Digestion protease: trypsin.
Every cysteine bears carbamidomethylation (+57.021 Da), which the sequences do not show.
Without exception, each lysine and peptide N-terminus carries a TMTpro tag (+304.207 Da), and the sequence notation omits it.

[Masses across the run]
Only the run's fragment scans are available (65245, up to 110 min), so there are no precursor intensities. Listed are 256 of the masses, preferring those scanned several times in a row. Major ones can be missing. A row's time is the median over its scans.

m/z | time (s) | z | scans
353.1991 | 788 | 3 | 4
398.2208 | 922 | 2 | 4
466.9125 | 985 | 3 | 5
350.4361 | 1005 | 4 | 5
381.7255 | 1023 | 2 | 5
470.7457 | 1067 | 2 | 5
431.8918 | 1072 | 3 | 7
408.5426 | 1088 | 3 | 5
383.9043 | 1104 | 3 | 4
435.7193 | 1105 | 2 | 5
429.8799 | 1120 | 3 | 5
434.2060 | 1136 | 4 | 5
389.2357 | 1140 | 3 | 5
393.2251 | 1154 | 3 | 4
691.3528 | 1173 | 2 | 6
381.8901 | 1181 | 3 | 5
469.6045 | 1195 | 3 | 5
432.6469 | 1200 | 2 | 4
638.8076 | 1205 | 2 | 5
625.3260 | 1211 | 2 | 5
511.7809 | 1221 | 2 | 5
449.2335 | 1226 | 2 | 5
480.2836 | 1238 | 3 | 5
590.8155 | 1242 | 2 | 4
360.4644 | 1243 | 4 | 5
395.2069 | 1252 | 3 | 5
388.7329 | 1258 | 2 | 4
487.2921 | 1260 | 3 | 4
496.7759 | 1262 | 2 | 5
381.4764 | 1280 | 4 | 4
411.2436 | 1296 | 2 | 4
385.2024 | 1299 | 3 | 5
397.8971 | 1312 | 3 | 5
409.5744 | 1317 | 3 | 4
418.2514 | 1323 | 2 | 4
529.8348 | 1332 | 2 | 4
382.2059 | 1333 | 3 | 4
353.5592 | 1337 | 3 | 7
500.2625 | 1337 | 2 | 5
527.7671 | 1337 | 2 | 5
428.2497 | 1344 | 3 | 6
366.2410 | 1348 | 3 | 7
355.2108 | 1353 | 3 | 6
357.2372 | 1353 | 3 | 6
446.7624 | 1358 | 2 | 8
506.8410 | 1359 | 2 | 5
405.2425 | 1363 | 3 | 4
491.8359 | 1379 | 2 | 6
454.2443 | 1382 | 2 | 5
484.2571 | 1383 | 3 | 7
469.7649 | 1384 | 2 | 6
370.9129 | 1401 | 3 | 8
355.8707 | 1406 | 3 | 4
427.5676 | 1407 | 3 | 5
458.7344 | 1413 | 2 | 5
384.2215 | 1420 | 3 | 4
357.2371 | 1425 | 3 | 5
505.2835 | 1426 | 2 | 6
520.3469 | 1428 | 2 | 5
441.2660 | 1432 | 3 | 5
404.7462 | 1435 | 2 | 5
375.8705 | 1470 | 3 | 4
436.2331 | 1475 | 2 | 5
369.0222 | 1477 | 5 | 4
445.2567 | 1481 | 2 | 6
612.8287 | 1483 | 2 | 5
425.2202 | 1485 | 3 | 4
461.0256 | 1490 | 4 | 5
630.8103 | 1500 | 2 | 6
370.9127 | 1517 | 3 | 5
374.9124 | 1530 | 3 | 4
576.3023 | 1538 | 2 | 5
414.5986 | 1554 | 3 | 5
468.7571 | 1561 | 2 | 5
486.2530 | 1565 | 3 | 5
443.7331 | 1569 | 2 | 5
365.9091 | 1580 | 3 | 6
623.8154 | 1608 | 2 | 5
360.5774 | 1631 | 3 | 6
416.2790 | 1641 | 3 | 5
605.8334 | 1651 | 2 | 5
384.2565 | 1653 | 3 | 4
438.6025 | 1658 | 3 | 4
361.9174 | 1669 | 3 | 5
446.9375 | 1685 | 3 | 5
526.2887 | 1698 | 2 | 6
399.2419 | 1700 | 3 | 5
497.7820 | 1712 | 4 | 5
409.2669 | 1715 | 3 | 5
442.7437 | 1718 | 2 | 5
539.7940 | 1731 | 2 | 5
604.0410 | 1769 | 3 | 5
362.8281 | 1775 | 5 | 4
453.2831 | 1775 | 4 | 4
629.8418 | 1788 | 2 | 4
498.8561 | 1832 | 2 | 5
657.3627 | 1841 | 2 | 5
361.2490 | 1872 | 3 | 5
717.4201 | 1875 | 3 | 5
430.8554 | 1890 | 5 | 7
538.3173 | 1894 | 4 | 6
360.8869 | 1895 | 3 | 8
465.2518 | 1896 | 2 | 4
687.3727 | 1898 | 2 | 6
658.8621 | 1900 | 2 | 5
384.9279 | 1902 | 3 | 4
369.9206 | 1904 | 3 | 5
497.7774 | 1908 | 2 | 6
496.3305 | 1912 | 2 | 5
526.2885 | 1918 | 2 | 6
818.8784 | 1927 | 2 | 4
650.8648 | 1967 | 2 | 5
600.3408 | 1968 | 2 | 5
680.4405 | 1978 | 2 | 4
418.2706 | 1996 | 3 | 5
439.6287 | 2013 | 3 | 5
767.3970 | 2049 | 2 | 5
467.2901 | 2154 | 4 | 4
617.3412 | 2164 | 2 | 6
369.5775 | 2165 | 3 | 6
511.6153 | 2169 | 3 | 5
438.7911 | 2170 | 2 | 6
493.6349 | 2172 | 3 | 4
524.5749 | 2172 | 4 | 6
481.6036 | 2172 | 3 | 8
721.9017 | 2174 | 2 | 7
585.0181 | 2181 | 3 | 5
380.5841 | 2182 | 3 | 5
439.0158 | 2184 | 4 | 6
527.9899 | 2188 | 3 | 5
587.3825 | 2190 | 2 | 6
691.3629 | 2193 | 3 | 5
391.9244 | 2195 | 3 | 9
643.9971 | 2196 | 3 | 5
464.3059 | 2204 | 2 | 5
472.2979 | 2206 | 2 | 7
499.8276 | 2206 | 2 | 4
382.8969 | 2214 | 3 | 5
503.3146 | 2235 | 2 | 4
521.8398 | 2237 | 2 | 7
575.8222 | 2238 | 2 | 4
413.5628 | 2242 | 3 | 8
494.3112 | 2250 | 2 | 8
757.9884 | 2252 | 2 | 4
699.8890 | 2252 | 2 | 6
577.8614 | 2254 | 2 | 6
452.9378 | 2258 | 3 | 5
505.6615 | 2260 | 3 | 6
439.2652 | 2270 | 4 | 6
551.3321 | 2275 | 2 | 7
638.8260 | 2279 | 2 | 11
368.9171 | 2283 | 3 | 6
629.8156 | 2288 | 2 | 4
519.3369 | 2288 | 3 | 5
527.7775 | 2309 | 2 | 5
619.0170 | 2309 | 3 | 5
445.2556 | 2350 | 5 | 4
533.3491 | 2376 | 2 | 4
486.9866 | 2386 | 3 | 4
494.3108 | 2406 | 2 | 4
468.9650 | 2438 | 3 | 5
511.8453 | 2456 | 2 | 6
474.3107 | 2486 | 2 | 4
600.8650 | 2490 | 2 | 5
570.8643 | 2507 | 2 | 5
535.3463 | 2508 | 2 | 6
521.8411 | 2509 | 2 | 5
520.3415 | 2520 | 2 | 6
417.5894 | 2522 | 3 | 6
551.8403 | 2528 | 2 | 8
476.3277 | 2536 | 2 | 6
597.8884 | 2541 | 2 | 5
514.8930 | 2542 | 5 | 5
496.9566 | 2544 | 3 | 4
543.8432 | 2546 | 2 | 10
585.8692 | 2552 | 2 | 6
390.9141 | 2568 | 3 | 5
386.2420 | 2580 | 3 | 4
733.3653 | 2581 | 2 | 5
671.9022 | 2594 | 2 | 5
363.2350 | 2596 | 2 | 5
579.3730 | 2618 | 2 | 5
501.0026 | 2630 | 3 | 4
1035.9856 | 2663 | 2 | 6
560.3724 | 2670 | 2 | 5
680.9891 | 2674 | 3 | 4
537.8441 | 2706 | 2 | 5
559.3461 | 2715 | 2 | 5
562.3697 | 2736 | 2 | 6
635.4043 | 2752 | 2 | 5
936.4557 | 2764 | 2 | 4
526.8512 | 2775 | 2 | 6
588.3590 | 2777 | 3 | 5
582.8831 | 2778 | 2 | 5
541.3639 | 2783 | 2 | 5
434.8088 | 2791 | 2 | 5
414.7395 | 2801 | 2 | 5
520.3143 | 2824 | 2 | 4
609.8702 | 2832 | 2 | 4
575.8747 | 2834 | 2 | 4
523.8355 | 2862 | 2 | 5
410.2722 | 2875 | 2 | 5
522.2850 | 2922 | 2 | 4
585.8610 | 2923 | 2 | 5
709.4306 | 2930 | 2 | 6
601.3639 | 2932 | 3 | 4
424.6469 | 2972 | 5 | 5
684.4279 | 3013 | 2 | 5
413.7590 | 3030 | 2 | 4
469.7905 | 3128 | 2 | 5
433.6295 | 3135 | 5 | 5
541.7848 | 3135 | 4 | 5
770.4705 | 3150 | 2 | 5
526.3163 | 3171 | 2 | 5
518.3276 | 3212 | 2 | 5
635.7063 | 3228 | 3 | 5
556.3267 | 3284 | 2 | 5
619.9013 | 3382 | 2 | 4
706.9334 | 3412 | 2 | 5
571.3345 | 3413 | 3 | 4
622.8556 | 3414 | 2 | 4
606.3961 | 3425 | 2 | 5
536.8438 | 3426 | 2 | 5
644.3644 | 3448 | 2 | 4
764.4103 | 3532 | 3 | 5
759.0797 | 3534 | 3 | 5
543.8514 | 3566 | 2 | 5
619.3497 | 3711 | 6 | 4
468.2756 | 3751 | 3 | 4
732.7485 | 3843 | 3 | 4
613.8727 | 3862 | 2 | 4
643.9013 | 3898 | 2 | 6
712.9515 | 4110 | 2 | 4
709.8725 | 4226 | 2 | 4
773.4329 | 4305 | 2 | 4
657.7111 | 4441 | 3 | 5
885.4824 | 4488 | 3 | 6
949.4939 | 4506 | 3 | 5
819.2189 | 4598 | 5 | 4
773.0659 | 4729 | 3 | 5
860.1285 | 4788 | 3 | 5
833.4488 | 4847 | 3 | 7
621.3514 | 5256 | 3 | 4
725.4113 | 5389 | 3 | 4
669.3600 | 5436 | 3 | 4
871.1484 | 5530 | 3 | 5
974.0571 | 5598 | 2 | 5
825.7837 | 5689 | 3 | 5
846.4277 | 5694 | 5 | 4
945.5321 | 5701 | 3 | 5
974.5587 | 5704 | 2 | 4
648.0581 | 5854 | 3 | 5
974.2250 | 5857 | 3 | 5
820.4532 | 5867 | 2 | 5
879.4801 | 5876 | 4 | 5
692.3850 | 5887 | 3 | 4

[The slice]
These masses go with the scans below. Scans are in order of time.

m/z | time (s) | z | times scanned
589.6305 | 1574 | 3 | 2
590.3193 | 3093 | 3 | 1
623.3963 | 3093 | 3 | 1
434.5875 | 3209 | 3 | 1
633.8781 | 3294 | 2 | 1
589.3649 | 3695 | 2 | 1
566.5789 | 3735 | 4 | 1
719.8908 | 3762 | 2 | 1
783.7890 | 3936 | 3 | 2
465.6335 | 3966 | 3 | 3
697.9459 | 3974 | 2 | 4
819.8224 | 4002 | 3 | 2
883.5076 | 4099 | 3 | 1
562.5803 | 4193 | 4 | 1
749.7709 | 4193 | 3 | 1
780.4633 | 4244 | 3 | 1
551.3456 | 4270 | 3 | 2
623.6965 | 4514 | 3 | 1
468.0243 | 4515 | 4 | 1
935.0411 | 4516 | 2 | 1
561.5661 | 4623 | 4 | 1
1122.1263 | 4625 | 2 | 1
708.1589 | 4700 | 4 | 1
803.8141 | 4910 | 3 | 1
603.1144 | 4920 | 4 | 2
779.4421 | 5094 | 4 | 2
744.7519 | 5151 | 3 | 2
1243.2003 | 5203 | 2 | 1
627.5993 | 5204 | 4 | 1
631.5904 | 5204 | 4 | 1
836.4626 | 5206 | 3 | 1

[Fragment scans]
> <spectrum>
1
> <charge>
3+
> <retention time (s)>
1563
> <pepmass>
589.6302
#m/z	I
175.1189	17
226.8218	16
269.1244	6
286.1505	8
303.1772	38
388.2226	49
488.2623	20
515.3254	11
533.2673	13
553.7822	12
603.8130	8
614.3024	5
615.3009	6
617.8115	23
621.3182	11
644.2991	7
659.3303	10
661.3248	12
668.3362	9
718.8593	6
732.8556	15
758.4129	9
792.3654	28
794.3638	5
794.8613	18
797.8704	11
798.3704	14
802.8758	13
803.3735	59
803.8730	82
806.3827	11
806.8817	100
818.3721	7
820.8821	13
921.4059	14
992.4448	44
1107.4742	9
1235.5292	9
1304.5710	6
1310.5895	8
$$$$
Suggested sequence: ARQDAEMQTEQR
Reliability: very strong
Identified fragments:
  175.12 y1
  303.18 y2
  533.27 y4
  661.32 y5
  792.37 y6
  921.41 y7
  992.44 y8
  1107.47 y9
  1235.53 y10
  388.22 b4 2+
  488.26 b6 2+
  553.78 b7 2+
  617.81 b8 2+
  668.34 b9 2+
  732.86 b10 2+
  286.15 y2-NH3
  644.30 y5-NH3
  515.33 b2-NH3
  758.41 b4-NH3
  659.33 b9-H2O 2+

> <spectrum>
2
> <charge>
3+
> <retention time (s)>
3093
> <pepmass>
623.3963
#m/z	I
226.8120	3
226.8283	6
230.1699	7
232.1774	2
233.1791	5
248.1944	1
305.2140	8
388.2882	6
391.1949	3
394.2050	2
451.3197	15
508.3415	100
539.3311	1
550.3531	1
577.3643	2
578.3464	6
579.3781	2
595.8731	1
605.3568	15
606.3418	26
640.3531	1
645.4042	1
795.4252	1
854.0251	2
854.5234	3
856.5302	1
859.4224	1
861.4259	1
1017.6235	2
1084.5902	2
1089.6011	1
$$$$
Suggested sequence: NKPELVQK
Reliability: strong
Identified fragments:
  451.32 y1
  579.38 y2
  1017.62 y6
  539.33 b4 2+
  595.87 b5 2+
  645.40 b6 2+
  305.21 whole tag

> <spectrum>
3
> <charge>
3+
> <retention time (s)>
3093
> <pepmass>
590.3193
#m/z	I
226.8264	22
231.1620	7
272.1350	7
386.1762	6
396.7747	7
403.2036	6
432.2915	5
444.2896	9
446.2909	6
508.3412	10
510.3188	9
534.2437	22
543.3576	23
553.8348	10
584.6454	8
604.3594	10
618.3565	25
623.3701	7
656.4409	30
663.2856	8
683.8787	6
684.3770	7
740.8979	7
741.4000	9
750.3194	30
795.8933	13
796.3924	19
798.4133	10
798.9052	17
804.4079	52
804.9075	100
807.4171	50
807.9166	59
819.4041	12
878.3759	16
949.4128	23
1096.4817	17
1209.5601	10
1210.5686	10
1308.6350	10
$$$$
Suggested sequence: RVLFAQSEMNNR
Reliability: very strong
Identified fragments:
  403.20 y3
  534.24 y4
  663.29 y5
  750.32 y6
  878.38 y7
  949.41 y8
  1096.48 y9
  1209.56 y10
  1308.64 y11
  231.16 b1 2+
  446.29 b5 2+
  510.32 b6 2+
  553.83 b7 2+
  618.36 b8 2+
  683.88 b9 2+
  740.90 b10 2+
  272.14 y2-NH3
  386.18 y3-NH3
  543.36 b2-NH3
  656.44 b3-NH3
  584.65 precursor-NH3 3+
  684.38 b9 2+ 13C
  741.40 b10 2+ 13C
  1210.57 y10 13C

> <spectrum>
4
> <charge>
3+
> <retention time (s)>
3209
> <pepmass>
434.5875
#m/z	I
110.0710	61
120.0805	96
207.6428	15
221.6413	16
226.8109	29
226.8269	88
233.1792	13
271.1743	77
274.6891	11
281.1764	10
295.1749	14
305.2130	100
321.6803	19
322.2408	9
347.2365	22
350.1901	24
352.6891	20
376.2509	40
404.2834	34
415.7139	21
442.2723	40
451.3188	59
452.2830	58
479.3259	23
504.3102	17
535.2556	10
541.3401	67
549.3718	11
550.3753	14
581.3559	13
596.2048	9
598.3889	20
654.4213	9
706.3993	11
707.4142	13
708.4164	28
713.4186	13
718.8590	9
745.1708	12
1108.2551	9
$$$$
Suggested sequence: unknown

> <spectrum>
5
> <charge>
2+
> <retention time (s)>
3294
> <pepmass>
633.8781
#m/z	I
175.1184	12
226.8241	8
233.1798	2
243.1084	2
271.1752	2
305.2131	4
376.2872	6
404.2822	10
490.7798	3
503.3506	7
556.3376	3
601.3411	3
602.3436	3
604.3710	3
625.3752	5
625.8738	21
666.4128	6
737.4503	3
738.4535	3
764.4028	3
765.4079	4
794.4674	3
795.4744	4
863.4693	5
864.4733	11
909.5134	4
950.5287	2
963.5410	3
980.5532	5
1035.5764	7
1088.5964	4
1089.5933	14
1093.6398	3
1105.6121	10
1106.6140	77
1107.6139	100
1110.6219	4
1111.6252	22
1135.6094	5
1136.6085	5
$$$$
Suggested sequence: VVYAGNALR
Reliability: very strong
Identified fragments:
  175.12 y1
  601.34 y6
  764.40 y7
  863.47 y8
  404.28 b1
  503.35 b2
  666.41 b3
  737.45 b4
  794.47 b5
  271.18 y2-NH3
  376.29 a1
  305.21 whole tag

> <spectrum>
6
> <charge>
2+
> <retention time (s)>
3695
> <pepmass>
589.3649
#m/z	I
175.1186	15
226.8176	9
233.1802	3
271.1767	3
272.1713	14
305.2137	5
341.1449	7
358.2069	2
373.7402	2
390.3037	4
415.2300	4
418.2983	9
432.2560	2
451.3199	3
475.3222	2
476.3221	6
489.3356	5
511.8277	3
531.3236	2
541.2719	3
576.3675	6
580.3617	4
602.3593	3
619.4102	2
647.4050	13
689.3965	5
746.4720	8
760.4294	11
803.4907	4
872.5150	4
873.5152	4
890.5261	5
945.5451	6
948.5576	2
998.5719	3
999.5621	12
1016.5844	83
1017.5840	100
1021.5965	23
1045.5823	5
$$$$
Suggested sequence: LASAVGSLR
Reliability: very strong
Identified fragments:
  175.12 y1
  432.26 y4
  531.32 y5
  602.36 y6
  689.40 y7
  760.43 y8
  418.30 b1
  489.34 b2
  576.37 b3
  647.41 b4
  746.47 b5
  803.49 b6
  890.53 b7
  271.18 y2-NH3
  358.21 y3-NH3
  415.23 y4-NH3
  872.52 b7-H2O
  390.30 a1
  619.41 a4
  580.36 precursor-H2O 2+
  305.21 whole tag
  873.52 b7-H2O 13C

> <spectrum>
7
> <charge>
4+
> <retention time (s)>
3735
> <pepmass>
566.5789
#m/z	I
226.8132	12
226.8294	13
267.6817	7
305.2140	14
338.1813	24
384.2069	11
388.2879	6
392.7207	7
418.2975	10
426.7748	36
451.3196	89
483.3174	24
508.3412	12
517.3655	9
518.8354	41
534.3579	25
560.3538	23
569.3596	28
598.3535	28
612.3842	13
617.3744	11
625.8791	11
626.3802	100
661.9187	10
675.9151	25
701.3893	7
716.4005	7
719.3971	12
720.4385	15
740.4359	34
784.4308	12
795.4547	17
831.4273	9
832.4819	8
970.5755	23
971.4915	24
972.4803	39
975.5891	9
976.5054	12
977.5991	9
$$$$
Suggested sequence: KDIATNVEWM(+15.99)K
Reliability: very strong
Identified fragments:
  451.32 y1
  598.35 y2
  784.43 y3
  392.72 y3 2+
  426.77 b2 2+
  483.32 b3 2+
  518.84 b4 2+
  569.36 b5 2+
  626.38 b6 2+
  675.92 b7 2+
  740.44 b8 2+
  534.36 y2-CH4SO
  720.44 y3-CH4SO
  384.21 y3-NH3 2+
  560.35 b5-H2O 2+
  617.37 b6-H2O 2+
  305.21 whole tag

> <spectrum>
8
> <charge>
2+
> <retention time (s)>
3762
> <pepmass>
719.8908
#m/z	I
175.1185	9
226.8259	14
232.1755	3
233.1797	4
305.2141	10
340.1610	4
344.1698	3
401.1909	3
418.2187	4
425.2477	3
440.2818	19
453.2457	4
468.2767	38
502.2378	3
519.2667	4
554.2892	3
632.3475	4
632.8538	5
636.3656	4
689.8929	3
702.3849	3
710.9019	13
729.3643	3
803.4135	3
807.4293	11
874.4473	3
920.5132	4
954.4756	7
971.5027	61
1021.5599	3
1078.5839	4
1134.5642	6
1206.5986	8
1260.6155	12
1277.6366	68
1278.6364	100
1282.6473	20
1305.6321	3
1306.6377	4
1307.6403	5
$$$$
Suggested sequence: YPAGNITGWR
Reliability: very strong
Identified fragments:
  175.12 y1
  418.22 y3
  519.27 y4
  632.35 y5
  803.41 y7
  874.45 y8
  971.50 y9
  468.28 b1
  636.37 b3
  807.43 b5
  920.51 b6
  1021.56 b7
  1078.58 b8
  344.17 y2-NH3
  401.19 y3-NH3
  502.24 y4-NH3
  729.36 y6-NH3
  954.48 y9-NH3
  440.28 a1
  340.16 int. PAGN
  453.25 int. PAGNI
  554.29 int. PAGNIT
  305.21 whole tag

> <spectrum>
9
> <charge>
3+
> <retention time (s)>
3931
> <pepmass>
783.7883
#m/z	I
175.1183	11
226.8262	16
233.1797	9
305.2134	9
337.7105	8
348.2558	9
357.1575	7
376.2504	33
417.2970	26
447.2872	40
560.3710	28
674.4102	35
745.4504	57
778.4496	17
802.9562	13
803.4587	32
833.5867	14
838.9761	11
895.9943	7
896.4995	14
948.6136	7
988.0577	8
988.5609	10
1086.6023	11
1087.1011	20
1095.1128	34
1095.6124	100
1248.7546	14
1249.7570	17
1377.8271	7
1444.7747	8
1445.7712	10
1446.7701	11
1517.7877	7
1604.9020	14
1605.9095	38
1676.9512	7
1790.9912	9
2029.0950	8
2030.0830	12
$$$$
Suggested sequence: AAINAPMQGTAADIIKR
Reliability: very strong
Identified fragments:
  175.12 y1
  833.59 y4
  417.30 y4 2+
  948.61 y5
  1248.75 y9
  1604.90 y12
  802.96 y12 2+
  376.25 b1
  447.29 b2
  560.37 b3
  674.41 b4
  745.45 b5
  348.26 a1
  357.16 int. PMQ
  305.21 whole tag
  1249.76 y9 13C

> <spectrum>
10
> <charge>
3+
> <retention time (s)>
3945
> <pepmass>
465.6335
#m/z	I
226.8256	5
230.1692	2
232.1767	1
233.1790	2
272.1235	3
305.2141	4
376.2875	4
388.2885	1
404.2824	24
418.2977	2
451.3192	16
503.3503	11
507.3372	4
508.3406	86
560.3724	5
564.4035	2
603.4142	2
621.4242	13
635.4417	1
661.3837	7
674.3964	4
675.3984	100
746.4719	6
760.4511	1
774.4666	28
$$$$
Suggested sequence: VVGDVIGK
Reliability: very strong
Identified fragments:
  451.32 y1
  508.34 y2
  621.42 y3
  404.28 b1
  503.35 b2
  560.37 b3
  675.40 b4
  774.47 b5
  603.41 y3-H2O
  376.29 a1
  746.47 a5
  272.12 int. VGD
  305.21 whole tag

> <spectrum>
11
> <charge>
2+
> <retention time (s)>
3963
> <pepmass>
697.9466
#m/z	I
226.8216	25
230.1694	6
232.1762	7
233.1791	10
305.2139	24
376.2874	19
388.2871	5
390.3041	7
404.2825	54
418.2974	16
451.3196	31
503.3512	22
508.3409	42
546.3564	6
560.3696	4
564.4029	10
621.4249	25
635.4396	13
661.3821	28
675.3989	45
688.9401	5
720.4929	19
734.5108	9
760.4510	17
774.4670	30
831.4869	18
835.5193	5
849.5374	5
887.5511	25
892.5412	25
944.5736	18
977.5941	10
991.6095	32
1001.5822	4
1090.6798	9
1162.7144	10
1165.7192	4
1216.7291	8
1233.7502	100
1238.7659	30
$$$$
The same neutral mass as scan 10, in a different charge state and at about the same time. The peaks in common include that scan's b1, b2, b3, b4, b5, y1, y2 and y3.
Suggested sequence: VVGDVIGK
Reliability: very strong
Identified fragments:
  451.32 y1
  508.34 y2
  621.42 y3
  720.49 y4
  835.52 y5
  892.54 y6
  991.61 y7
  404.28 b1
  503.35 b2
  560.37 b3
  675.40 b4
  774.47 b5
  887.55 b6
  944.57 b7
  376.29 a1
  688.94 precursor-H2O 2+
  305.21 whole tag

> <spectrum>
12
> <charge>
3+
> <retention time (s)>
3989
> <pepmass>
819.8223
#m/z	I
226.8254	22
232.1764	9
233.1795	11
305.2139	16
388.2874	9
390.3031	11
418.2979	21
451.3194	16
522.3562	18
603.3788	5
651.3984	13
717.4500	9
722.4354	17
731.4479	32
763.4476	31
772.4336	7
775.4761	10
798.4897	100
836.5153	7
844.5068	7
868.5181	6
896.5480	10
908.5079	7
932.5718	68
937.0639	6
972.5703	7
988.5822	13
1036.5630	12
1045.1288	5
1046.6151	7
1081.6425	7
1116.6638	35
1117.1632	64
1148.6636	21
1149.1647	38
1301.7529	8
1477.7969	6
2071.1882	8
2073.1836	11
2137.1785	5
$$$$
Suggested sequence: LM(+15.99)TLEQGKPLAEAK
Reliability: very strong
Identified fragments:
  451.32 y1
  522.36 y2
  651.40 y3
  722.44 y4
  932.57 y6
  775.48 y9 2+
  896.55 y11 2+
  418.30 b1
  908.51 b5
  1036.56 b6
  763.45 b8 2+
  868.52 b10 2+
  844.51 b5-CH4SO
  972.57 b6-CH4SO
  390.30 a1
  798.49 precursor-CH4SO 3+
  305.21 whole tag

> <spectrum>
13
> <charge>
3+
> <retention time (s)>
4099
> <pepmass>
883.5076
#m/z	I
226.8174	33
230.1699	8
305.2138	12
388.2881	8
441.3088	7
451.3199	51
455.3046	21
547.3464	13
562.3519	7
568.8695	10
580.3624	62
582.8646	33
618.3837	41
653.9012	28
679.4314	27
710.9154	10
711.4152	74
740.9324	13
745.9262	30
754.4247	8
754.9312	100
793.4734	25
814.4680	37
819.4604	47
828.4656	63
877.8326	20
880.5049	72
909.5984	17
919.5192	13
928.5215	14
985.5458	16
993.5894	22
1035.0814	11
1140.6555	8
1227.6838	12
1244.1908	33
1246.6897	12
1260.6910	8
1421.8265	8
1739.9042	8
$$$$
Suggested sequence: TKAPSAAADSFISNVEK
Reliability: very strong
Identified fragments:
  451.32 y1
  580.36 y2
  679.43 y3
  793.47 y4
  880.50 y5
  993.59 y6
  1140.66 y7
  1227.68 y8
  1739.90 y14
  909.60 b3
  455.30 b3 2+
  547.35 b5 2+
  582.86 b6 2+
  618.38 b7 2+
  653.90 b8 2+
  1421.83 b9
  711.42 b9 2+
  754.93 b10 2+
  828.47 b11 2+
  928.52 b13 2+
  985.55 b14 2+
  1035.08 b15 2+
  562.35 y2-H2O
  745.93 b10-H2O 2+
  819.46 b11-H2O 2+
  919.52 b13-H2O 2+
  877.83 precursor-NH3 3+
  305.21 whole tag

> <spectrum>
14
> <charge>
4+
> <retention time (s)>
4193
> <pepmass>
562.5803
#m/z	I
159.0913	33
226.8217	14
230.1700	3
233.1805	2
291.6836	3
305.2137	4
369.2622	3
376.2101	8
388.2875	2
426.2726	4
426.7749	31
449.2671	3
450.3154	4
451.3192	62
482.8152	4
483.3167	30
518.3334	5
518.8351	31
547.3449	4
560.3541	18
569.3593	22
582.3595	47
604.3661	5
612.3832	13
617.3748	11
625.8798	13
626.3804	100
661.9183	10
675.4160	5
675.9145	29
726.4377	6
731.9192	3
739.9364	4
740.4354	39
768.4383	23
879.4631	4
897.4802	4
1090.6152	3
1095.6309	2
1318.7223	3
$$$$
Against scan 7, this peptide measures about 15.99 Da lighter. The peaks in common include that scan's b2 2+, b3 2+, b4 2+, b5 2+, b6 2+, b7 2+, b8 2+ and y1. Shifted by that mass: that scan's y2 to 582.36, y3 to 768.44.
Suggested sequence: KDIATNVEWMK
Reliability: very strong
Identified fragments:
  451.32 y1
  582.36 y2
  291.68 y2 2+
  768.44 y3
  897.48 y4
  369.26 b1 2+
  426.77 b2 2+
  483.32 b3 2+
  518.84 b4 2+
  569.36 b5 2+
  626.38 b6 2+
  675.91 b7 2+
  740.44 b8 2+
  376.21 y3-NH3 2+
  879.46 y4-H2O
  560.35 b5-H2O 2+
  617.37 b6-H2O 2+
  731.92 b8-NH3 2+
  159.09 imm(W)
  305.21 whole tag

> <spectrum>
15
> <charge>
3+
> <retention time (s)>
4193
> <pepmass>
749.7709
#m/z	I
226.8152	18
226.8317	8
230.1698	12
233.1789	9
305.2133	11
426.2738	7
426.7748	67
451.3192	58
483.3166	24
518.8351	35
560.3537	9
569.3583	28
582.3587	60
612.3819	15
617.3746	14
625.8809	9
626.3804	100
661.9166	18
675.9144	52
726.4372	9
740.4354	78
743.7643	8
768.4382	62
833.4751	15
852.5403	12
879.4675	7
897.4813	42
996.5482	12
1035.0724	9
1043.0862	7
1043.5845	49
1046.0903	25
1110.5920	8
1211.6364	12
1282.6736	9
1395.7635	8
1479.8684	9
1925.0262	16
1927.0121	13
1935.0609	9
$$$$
The same neutral mass as scan 14, at another charge and at about the same time. The peaks in common include scan 14's b5 2+, b6 2+, b7 2+, b8 2+, y1, y2, y3 and y4.
Suggested sequence: KDIATNVEWMK
Reliability: very strong
Identified fragments:
  451.32 y1
  582.36 y2
  768.44 y3
  897.48 y4
  996.55 y5
  1110.59 y6
  1211.64 y7
  1282.67 y8
  1395.76 y9
  852.54 b2
  426.77 b2 2+
  483.32 b3 2+
  518.84 b4 2+
  569.36 b5 2+
  626.38 b6 2+
  675.91 b7 2+
  1479.87 b8
  740.44 b8 2+
  833.48 b9 2+
  879.47 y4-H2O
  560.35 b5-H2O 2+
  617.37 b6-H2O 2+
  743.76 precursor-H2O 3+
  305.21 whole tag

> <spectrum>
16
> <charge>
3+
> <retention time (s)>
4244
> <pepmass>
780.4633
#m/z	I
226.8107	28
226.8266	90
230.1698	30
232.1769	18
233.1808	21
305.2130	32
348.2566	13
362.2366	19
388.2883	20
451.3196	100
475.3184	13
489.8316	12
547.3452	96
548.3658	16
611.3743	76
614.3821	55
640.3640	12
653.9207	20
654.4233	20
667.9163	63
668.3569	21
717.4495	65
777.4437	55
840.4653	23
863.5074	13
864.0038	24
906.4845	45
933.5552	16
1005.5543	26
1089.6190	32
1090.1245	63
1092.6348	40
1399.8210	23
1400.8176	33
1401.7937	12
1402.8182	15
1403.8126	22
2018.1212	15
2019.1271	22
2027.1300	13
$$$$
Suggested sequence: GLKADQIVEYYK
Reliability: very strong
Identified fragments:
  451.32 y1
  614.38 y2
  777.44 y3
  906.48 y4
  1005.55 y5
  362.24 b1
  475.32 b2
  489.83 b4 2+
  547.35 b5 2+
  611.37 b6 2+
  667.92 b7 2+
  717.45 b8 2+
  863.51 b10 2+
  305.21 whole tag
  864.00 b10 2+ 13C

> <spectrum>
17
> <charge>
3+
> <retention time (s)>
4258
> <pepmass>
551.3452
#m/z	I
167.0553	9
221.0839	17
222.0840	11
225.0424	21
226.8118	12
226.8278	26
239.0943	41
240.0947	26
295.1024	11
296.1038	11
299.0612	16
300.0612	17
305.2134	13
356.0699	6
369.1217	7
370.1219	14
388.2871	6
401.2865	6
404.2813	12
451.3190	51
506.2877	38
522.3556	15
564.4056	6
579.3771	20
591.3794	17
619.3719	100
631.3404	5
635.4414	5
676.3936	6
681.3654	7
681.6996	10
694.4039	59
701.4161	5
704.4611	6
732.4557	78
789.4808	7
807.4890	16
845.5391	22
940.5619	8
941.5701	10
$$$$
Suggested sequence: SNILIIN(+0.98)GAK
Reliability: very strong
Identified fragments:
  451.32 y1
  522.36 y2
  579.38 y3
  694.40 y4
  807.49 y5
  506.29 b2
  619.37 b3
  732.46 b4
  845.54 b5
  676.39 y4-H2O
  591.38 a3
  704.46 a4
  305.21 whole tag

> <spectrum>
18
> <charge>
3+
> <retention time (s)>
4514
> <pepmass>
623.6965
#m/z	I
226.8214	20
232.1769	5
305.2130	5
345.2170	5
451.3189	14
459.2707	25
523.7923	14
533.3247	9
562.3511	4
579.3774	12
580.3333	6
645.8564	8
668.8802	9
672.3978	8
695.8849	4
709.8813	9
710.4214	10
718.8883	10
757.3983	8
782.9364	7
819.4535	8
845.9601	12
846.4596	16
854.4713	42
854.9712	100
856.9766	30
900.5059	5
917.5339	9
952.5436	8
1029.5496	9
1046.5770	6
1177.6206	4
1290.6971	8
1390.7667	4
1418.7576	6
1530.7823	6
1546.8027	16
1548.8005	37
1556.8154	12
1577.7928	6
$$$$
Suggested sequence: LDRIDELMQK
Reliability: very strong
Identified fragments:
  451.32 y1
  579.38 y2
  710.42 y3
  952.54 y5
  668.88 y8 2+
  533.32 b2
  345.22 b3 2+
  917.53 b5
  459.27 b5 2+
  1046.58 b6
  523.79 b6 2+
  580.33 b7 2+
  1290.70 b8
  645.86 b8 2+
  1418.76 b9
  709.88 b9 2+
  562.35 y2-NH3
  672.40 b3-NH3
  900.51 b5-NH3
  1029.55 b6-NH3
  1390.77 a9
  305.21 whole tag

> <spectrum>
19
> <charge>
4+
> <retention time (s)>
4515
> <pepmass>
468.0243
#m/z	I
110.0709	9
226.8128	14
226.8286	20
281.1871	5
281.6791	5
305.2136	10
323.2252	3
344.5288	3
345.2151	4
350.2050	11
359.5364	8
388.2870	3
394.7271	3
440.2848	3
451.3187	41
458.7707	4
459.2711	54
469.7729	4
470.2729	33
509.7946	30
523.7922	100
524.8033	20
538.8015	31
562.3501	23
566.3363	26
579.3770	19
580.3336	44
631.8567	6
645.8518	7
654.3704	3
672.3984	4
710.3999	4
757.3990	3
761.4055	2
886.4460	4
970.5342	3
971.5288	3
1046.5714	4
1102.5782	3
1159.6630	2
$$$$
The same neutral mass as scan 18, in a different charge state and at about the same time. Recurring here: scan 18's b3 2+, b5 2+, b6, b6 2+, b7 2+, b8 2+, y1 and y2.
Suggested sequence: LDRIDELMQK
Reliability: very strong
Identified fragments:
  451.32 y1
  579.38 y2
  345.22 b3 2+
  459.27 b5 2+
  1046.57 b6
  523.79 b6 2+
  1159.66 b7
  580.33 b7 2+
  645.85 b8 2+
  562.35 y2-NH3
  281.68 y2-NH3 2+
  672.40 b3-NH3
  305.21 whole tag

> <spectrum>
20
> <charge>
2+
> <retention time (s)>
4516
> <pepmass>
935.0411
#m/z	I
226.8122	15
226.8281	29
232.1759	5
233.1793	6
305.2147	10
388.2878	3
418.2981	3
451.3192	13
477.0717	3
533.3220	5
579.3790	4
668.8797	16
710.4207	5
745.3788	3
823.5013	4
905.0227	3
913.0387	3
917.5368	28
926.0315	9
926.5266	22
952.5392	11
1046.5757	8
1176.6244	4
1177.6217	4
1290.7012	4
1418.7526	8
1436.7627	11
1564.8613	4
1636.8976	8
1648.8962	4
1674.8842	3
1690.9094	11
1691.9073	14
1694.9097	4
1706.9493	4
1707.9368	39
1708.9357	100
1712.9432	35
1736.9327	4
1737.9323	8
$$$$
The same neutral mass as scan 18, at another charge and at about the same time. The peaks in common include scan 18's b6, b8, b9, y1, y2, y3, y5 and y8 2+.
Suggested sequence: LDRIDELMQK
Reliability: very strong
Identified fragments:
  451.32 y1
  579.38 y2
  710.42 y3
  823.50 y4
  952.54 y5
  668.88 y8 2+
  418.30 b1
  533.32 b2
  917.54 b5
  1046.58 b6
  1290.70 b8
  1418.75 b9
  926.03 precursor-H2O 2+
  926.53 precursor-NH3 2+
  305.21 whole tag

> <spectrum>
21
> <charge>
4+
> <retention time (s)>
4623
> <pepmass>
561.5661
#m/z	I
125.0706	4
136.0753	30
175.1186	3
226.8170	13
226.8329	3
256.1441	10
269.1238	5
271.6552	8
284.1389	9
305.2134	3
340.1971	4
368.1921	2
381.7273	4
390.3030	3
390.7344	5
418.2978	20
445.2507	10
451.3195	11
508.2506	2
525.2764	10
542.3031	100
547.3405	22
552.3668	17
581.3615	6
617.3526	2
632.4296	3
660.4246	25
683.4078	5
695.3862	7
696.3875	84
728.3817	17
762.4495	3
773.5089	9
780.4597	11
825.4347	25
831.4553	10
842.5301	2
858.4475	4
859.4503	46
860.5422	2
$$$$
Suggested sequence: LEILSTSNAETPMTK
Reliability: very strong
Identified fragments:
  451.32 y1
  552.37 y2
  683.41 y3
  780.46 y4
  390.73 y4 2+
  418.30 b1
  547.34 b2
  660.42 b3
  773.51 b4
  860.54 b5
  762.45 y4-H2O
  381.73 y4-H2O 2+
  842.53 b5-H2O
  390.30 a1
  632.43 a3
  305.21 whole tag
Likely also present: LYDYPWPGNVR, 3+, precursor 561.96. Ions: y1 175.12, y4 445.25, y5 542.30, b2 581.36, b3 696.39, y6 728.38, y7 825.43, b4 859.45

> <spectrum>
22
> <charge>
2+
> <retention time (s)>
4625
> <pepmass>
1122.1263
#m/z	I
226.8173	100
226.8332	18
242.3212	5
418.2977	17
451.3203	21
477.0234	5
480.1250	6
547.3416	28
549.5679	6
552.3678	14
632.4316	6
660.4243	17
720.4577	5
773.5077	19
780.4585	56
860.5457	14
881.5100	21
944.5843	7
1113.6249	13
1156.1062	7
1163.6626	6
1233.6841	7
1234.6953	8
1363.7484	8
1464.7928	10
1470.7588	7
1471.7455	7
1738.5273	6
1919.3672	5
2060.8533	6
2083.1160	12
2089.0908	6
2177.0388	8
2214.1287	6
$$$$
The same neutral mass as scan 21, at another charge and at about the same time. Shared peaks include that scan's b1, b2, b3, b4, b5, y1, y2 and y4.
Suggested sequence: LEILSTSNAETPMTK
Reliability: very strong
Identified fragments:
  451.32 y1
  552.37 y2
  780.46 y4
  881.51 y5
  1470.76 y11
  418.30 b1
  547.34 b2
  660.42 b3
  773.51 b4
  860.55 b5
  1233.68 b9
  632.43 a3
  1113.62 precursor-NH3 2+
  1234.70 b9 13C

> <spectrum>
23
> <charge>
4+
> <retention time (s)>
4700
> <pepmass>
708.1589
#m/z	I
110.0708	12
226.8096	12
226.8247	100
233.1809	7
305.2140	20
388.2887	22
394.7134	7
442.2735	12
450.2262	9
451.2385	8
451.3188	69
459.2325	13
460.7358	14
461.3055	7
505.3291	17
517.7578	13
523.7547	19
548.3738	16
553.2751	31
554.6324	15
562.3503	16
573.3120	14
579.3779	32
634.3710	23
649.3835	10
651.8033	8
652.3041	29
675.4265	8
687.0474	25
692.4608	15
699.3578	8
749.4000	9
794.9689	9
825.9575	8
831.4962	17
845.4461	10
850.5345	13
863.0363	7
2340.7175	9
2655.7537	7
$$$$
Suggested sequence: SLEDNGNAIKESISALQK
Reliability: very strong
Identified fragments:
  451.32 y1
  579.38 y2
  692.46 y3
  850.53 y5
  863.04 y10 2+
  505.33 b2
  634.37 b3
  749.40 b4
  562.35 y2-NH3
  649.38 int. KES
  305.21 whole tag

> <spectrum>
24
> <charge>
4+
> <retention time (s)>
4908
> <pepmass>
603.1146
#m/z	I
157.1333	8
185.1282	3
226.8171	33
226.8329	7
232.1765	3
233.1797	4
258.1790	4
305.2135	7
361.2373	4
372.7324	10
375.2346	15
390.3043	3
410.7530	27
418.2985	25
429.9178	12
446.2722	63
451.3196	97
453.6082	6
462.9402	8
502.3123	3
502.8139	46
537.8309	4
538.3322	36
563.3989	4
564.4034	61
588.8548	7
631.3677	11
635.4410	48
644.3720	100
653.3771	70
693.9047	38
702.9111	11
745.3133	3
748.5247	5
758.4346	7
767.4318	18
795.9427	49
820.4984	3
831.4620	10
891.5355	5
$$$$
Suggested sequence: IPPHAALAETVEGAIAIK
Reliability: very strong
Identified fragments:
  451.32 y1
  564.40 y2
  635.44 y3
  748.52 y4
  418.30 b1
  375.23 b4 2+
  820.50 b5
  410.75 b5 2+
  891.54 b6
  446.27 b6 2+
  502.81 b7 2+
  538.33 b8 2+
  653.38 b10 2+
  702.91 b11 2+
  767.43 b12 2+
  795.94 b13 2+
  831.46 b14 2+
  644.37 b10-H2O 2+
  693.90 b11-H2O 2+
  758.43 b12-H2O 2+
  390.30 a1
  157.13 int. AL-CO
  185.13 int. AL
  305.21 whole tag

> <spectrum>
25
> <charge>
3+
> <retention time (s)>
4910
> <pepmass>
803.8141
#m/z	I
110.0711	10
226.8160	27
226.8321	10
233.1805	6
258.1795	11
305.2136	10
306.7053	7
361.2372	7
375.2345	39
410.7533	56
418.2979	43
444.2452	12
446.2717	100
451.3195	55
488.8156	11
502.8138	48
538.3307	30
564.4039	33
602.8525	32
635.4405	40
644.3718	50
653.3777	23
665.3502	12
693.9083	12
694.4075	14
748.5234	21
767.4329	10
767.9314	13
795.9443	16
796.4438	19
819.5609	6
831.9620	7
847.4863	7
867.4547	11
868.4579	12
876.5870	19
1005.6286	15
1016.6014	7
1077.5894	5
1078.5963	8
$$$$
The same neutral mass as scan 24, in a different charge state and at about the same time. Recurring here: that scan's b8 2+, b10 2+, b12 2+, b13 2+, y1, y2, y3 and y4.
Suggested sequence: IPPHAALAETVEGAIAIK
Reliability: very strong
Identified fragments:
  451.32 y1
  564.40 y2
  635.44 y3
  748.52 y4
  819.56 y5
  876.59 y6
  1005.63 y7
  418.30 b1
  375.23 b4 2+
  410.75 b5 2+
  446.27 b6 2+
  502.81 b7 2+
  538.33 b8 2+
  602.85 b9 2+
  653.38 b10 2+
  767.43 b12 2+
  795.94 b13 2+
  694.41 y11-H2O 2+
  644.37 b10-H2O 2+
  693.91 b11-H2O 2+
  110.07 imm(H)
  305.21 whole tag
  767.93 b12 2+ 13C
  796.44 b13 2+ 13C

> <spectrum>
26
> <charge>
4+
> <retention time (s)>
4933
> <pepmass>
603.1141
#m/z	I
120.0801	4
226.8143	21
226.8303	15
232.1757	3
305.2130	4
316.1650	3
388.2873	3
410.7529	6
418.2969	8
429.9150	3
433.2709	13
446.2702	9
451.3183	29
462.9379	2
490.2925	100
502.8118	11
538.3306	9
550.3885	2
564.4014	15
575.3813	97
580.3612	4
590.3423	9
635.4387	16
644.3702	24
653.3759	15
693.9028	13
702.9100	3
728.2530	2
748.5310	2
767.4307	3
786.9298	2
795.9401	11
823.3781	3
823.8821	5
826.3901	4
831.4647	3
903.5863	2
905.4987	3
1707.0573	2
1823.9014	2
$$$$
The same precursor as scan 24 and at about the same time. Shared peaks include scan 24's b10 2+, b11 2+, b12 2+, b13 2+, b14 2+, y1, y2 and y3.
Suggested sequence: IPPHAALAETVEGAIAIK
Reliability: very strong
Identified fragments:
  451.32 y1
  564.40 y2
  635.44 y3
  418.30 b1
  410.75 b5 2+
  446.27 b6 2+
  502.81 b7 2+
  538.33 b8 2+
  653.38 b10 2+
  702.91 b11 2+
  767.43 b12 2+
  795.94 b13 2+
  831.46 b14 2+
  644.37 b10-H2O 2+
  693.90 b11-H2O 2+
  786.93 b13-H2O 2+
  305.21 whole tag

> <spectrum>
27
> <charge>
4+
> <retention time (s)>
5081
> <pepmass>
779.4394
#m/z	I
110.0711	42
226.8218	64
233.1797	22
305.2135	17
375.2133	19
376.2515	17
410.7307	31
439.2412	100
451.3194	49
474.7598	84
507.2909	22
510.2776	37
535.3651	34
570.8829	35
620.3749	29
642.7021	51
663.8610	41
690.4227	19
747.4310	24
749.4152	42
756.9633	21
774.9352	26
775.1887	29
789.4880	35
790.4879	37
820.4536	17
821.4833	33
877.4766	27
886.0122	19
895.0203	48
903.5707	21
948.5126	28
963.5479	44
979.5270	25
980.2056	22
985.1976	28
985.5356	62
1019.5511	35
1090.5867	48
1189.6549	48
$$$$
Suggested sequence: no peptide assigned

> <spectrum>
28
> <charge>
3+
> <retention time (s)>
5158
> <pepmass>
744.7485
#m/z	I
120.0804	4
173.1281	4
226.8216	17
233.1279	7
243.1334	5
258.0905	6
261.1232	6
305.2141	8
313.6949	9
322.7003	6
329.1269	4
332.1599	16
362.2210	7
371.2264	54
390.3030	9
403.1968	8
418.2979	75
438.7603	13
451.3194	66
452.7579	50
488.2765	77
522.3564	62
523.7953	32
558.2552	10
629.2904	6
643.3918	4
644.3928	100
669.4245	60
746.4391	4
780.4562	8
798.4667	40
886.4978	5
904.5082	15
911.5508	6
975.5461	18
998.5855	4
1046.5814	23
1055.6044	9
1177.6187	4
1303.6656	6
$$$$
Suggested sequence: IPEPYAAMGSLEFAK
Reliability: very strong
Identified fragments:
  451.32 y1
  522.36 y2
  669.42 y3
  798.47 y4
  911.55 y5
  998.59 y6
  1055.60 y7
  418.30 b1
  644.39 b3
  904.51 b5
  975.55 b6
  1046.58 b7
  1177.62 b8
  780.46 y4-H2O
  886.50 b5-H2O
  1303.67 b10-H2O
  390.30 a1
  233.13 int. PY-CO
  243.13 int. LE
  261.12 int. PY
  332.16 int. PYA
  403.20 int. PYAA
  558.26 int. PEPYA
  629.29 int. PEPYAA
  120.08 imm(F)
  305.21 whole tag

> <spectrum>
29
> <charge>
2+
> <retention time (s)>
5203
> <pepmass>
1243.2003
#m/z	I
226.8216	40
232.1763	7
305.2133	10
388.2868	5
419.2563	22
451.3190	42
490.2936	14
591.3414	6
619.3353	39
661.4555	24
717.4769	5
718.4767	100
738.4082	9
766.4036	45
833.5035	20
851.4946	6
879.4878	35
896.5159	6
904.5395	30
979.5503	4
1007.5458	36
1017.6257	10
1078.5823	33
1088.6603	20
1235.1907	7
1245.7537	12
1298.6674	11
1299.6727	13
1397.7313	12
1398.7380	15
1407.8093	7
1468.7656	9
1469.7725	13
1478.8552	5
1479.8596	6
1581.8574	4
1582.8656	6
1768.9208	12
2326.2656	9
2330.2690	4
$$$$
Suggested sequence: NAEFLQAYGVAIADGPLK
Reliability: very strong
Identified fragments:
  451.32 y1
  661.46 y3
  718.48 y4
  833.50 y5
  904.54 y6
  1017.63 y7
  1088.66 y8
  1407.81 y11
  1478.86 y12
  419.26 b1
  490.29 b2
  619.34 b3
  766.40 b4
  879.49 b5
  1007.55 b6
  1078.58 b7
  1298.67 b9
  1397.73 b10
  1468.77 b11
  1581.86 b12
  851.49 y14-H2O 2+
  591.34 a3
  738.41 a4
  979.55 a6
  305.21 whole tag
  1299.67 b9 13C
  1398.74 b10 13C
  1469.77 b11 13C
  1479.86 y12 13C
  1582.87 b12 13C

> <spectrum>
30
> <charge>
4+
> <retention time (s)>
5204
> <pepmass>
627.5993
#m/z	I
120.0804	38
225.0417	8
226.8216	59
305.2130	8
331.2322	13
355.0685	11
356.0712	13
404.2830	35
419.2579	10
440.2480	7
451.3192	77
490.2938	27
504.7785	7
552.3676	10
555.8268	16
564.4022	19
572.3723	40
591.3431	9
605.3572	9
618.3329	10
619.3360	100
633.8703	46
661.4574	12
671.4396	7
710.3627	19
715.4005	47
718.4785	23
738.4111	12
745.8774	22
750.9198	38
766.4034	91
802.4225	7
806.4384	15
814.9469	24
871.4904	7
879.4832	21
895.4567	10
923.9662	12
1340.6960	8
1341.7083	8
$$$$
Relative to scan 29, this peptide measures about 21.98 Da heavier. Recurring here: that scan's b1, b2, b3, b4, b5, y1, y3 and y4.
Suggested sequence: NAEFLQAYGVAIADGPLK and a sodium ion in place of a proton (+21.982 Da), position not fixed by the fragments
Reliability: strong
Identified fragments:
  451.32 y1
  564.40 y2
  661.46 y3
  331.23 y3 2+
  718.48 y4
  555.83 y8 2+
  605.36 y9 2+
  633.87 y10 2+
  715.40 y11 2+
  750.92 y12 2+
  814.95 y13 2+
  871.49 y14 2+
  419.26 b1
  490.29 b2
  619.34 b3
  766.40 b4
  879.48 b5
  806.44 y13-NH3 2+
  591.34 a3
  738.41 a4
  120.08 imm(F)
  305.21 whole tag

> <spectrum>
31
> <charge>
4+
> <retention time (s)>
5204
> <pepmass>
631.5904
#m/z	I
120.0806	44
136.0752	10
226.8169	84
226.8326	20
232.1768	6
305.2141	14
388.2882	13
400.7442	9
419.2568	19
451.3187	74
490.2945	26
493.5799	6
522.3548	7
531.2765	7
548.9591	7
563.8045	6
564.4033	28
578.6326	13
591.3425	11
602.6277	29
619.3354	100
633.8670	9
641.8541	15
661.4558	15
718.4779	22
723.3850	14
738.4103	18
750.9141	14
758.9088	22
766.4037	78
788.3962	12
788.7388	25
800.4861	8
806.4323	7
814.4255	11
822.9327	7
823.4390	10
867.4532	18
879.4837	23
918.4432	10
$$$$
Relative to scan 29, this peptide measures about 37.95 Da heavier. Recurring here: that scan's b1, b2, b3, b4, b5, y1, y3 and y4.
Suggested sequence: NAEFLQAYGVAIADGPLK plus a calcium ion in place of two protons (+37.947 Da), site not determined
Reliability: strong
Identified fragments:
  451.32 y1
  564.40 y2
  661.46 y3
  718.48 y4
  563.80 y8 2+
  641.85 y10 2+
  723.39 y11 2+
  758.91 y12 2+
  822.93 y13 2+
  419.26 b1
  490.29 b2
  619.34 b3
  766.40 b4
  879.48 b5
  814.43 y13-NH3 2+
  591.34 a3
  738.41 a4
  120.08 imm(F)
  136.08 imm(Y)
  305.21 whole tag
  823.44 y13 2+ 13C

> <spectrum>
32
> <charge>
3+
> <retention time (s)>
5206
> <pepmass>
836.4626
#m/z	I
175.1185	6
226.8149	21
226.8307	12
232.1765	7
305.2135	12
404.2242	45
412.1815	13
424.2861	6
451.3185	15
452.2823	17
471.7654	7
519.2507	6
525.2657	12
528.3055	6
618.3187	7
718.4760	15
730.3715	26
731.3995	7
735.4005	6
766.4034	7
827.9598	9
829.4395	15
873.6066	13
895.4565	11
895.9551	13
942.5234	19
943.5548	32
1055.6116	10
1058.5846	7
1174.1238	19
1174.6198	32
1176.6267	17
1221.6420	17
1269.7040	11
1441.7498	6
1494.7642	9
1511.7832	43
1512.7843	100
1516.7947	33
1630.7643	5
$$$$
Suggested sequence: NAEFLQAYGVAIADGPLK with a sodium ion in place of a proton (+21.982 Da) (unlocalised)
Reliability: weak
Identified fragments:
  451.32 y1
  718.48 y4
  766.40 b4
  305.21 whole tag

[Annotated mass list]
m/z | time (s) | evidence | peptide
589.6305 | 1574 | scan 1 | ARQDAEMQTEQR
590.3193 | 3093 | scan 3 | RVLFAQSEMNNR
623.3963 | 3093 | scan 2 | NKPELVQK
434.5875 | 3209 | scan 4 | unlabelled
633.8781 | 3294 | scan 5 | VVYAGNALR
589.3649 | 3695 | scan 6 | LASAVGSLR
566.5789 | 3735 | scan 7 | KDIATNVEWM(+15.99)K
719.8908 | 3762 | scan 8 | YPAGNITGWR
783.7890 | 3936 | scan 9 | AAINAPMQGTAADIIKR
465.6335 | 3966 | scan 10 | VVGDVIGK
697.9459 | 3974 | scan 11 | VVGDVIGK
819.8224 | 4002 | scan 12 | LM(+15.99)TLEQGKPLAEAK
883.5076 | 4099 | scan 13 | TKAPSAAADSFISNVEK
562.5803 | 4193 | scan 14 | KDIATNVEWMK
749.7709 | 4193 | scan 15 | KDIATNVEWMK
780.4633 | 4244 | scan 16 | GLKADQIVEYYK
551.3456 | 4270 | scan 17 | SNILIIN(+0.98)GAK
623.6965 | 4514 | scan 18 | LDRIDELMQK
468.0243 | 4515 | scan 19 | LDRIDELMQK
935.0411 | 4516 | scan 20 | LDRIDELMQK
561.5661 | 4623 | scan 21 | LEILSTSNAETPMTK
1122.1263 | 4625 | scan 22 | LEILSTSNAETPMTK
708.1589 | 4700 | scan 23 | SLEDNGNAIKESISALQK
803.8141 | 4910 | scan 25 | IPPHAALAETVEGAIAIK
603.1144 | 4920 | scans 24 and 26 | IPPHAALAETVEGAIAIK
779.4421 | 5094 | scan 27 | unlabelled
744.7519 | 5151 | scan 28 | IPEPYAAMGSLEFAK
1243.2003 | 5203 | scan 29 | NAEFLQAYGVAIADGPLK
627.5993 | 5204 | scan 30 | NAEFLQAYGVAIADGPLK with a sodium ion in place of a proton (+21.982 Da) (unlocalised)
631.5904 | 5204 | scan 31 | NAEFLQAYGVAIADGPLK with a calcium ion in place of two protons (+37.947 Da) (unlocalised)
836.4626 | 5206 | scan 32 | NAEFLQAYGVAIADGPLK with a sodium ion in place of a proton (+21.982 Da) (unlocalised) (only a guess)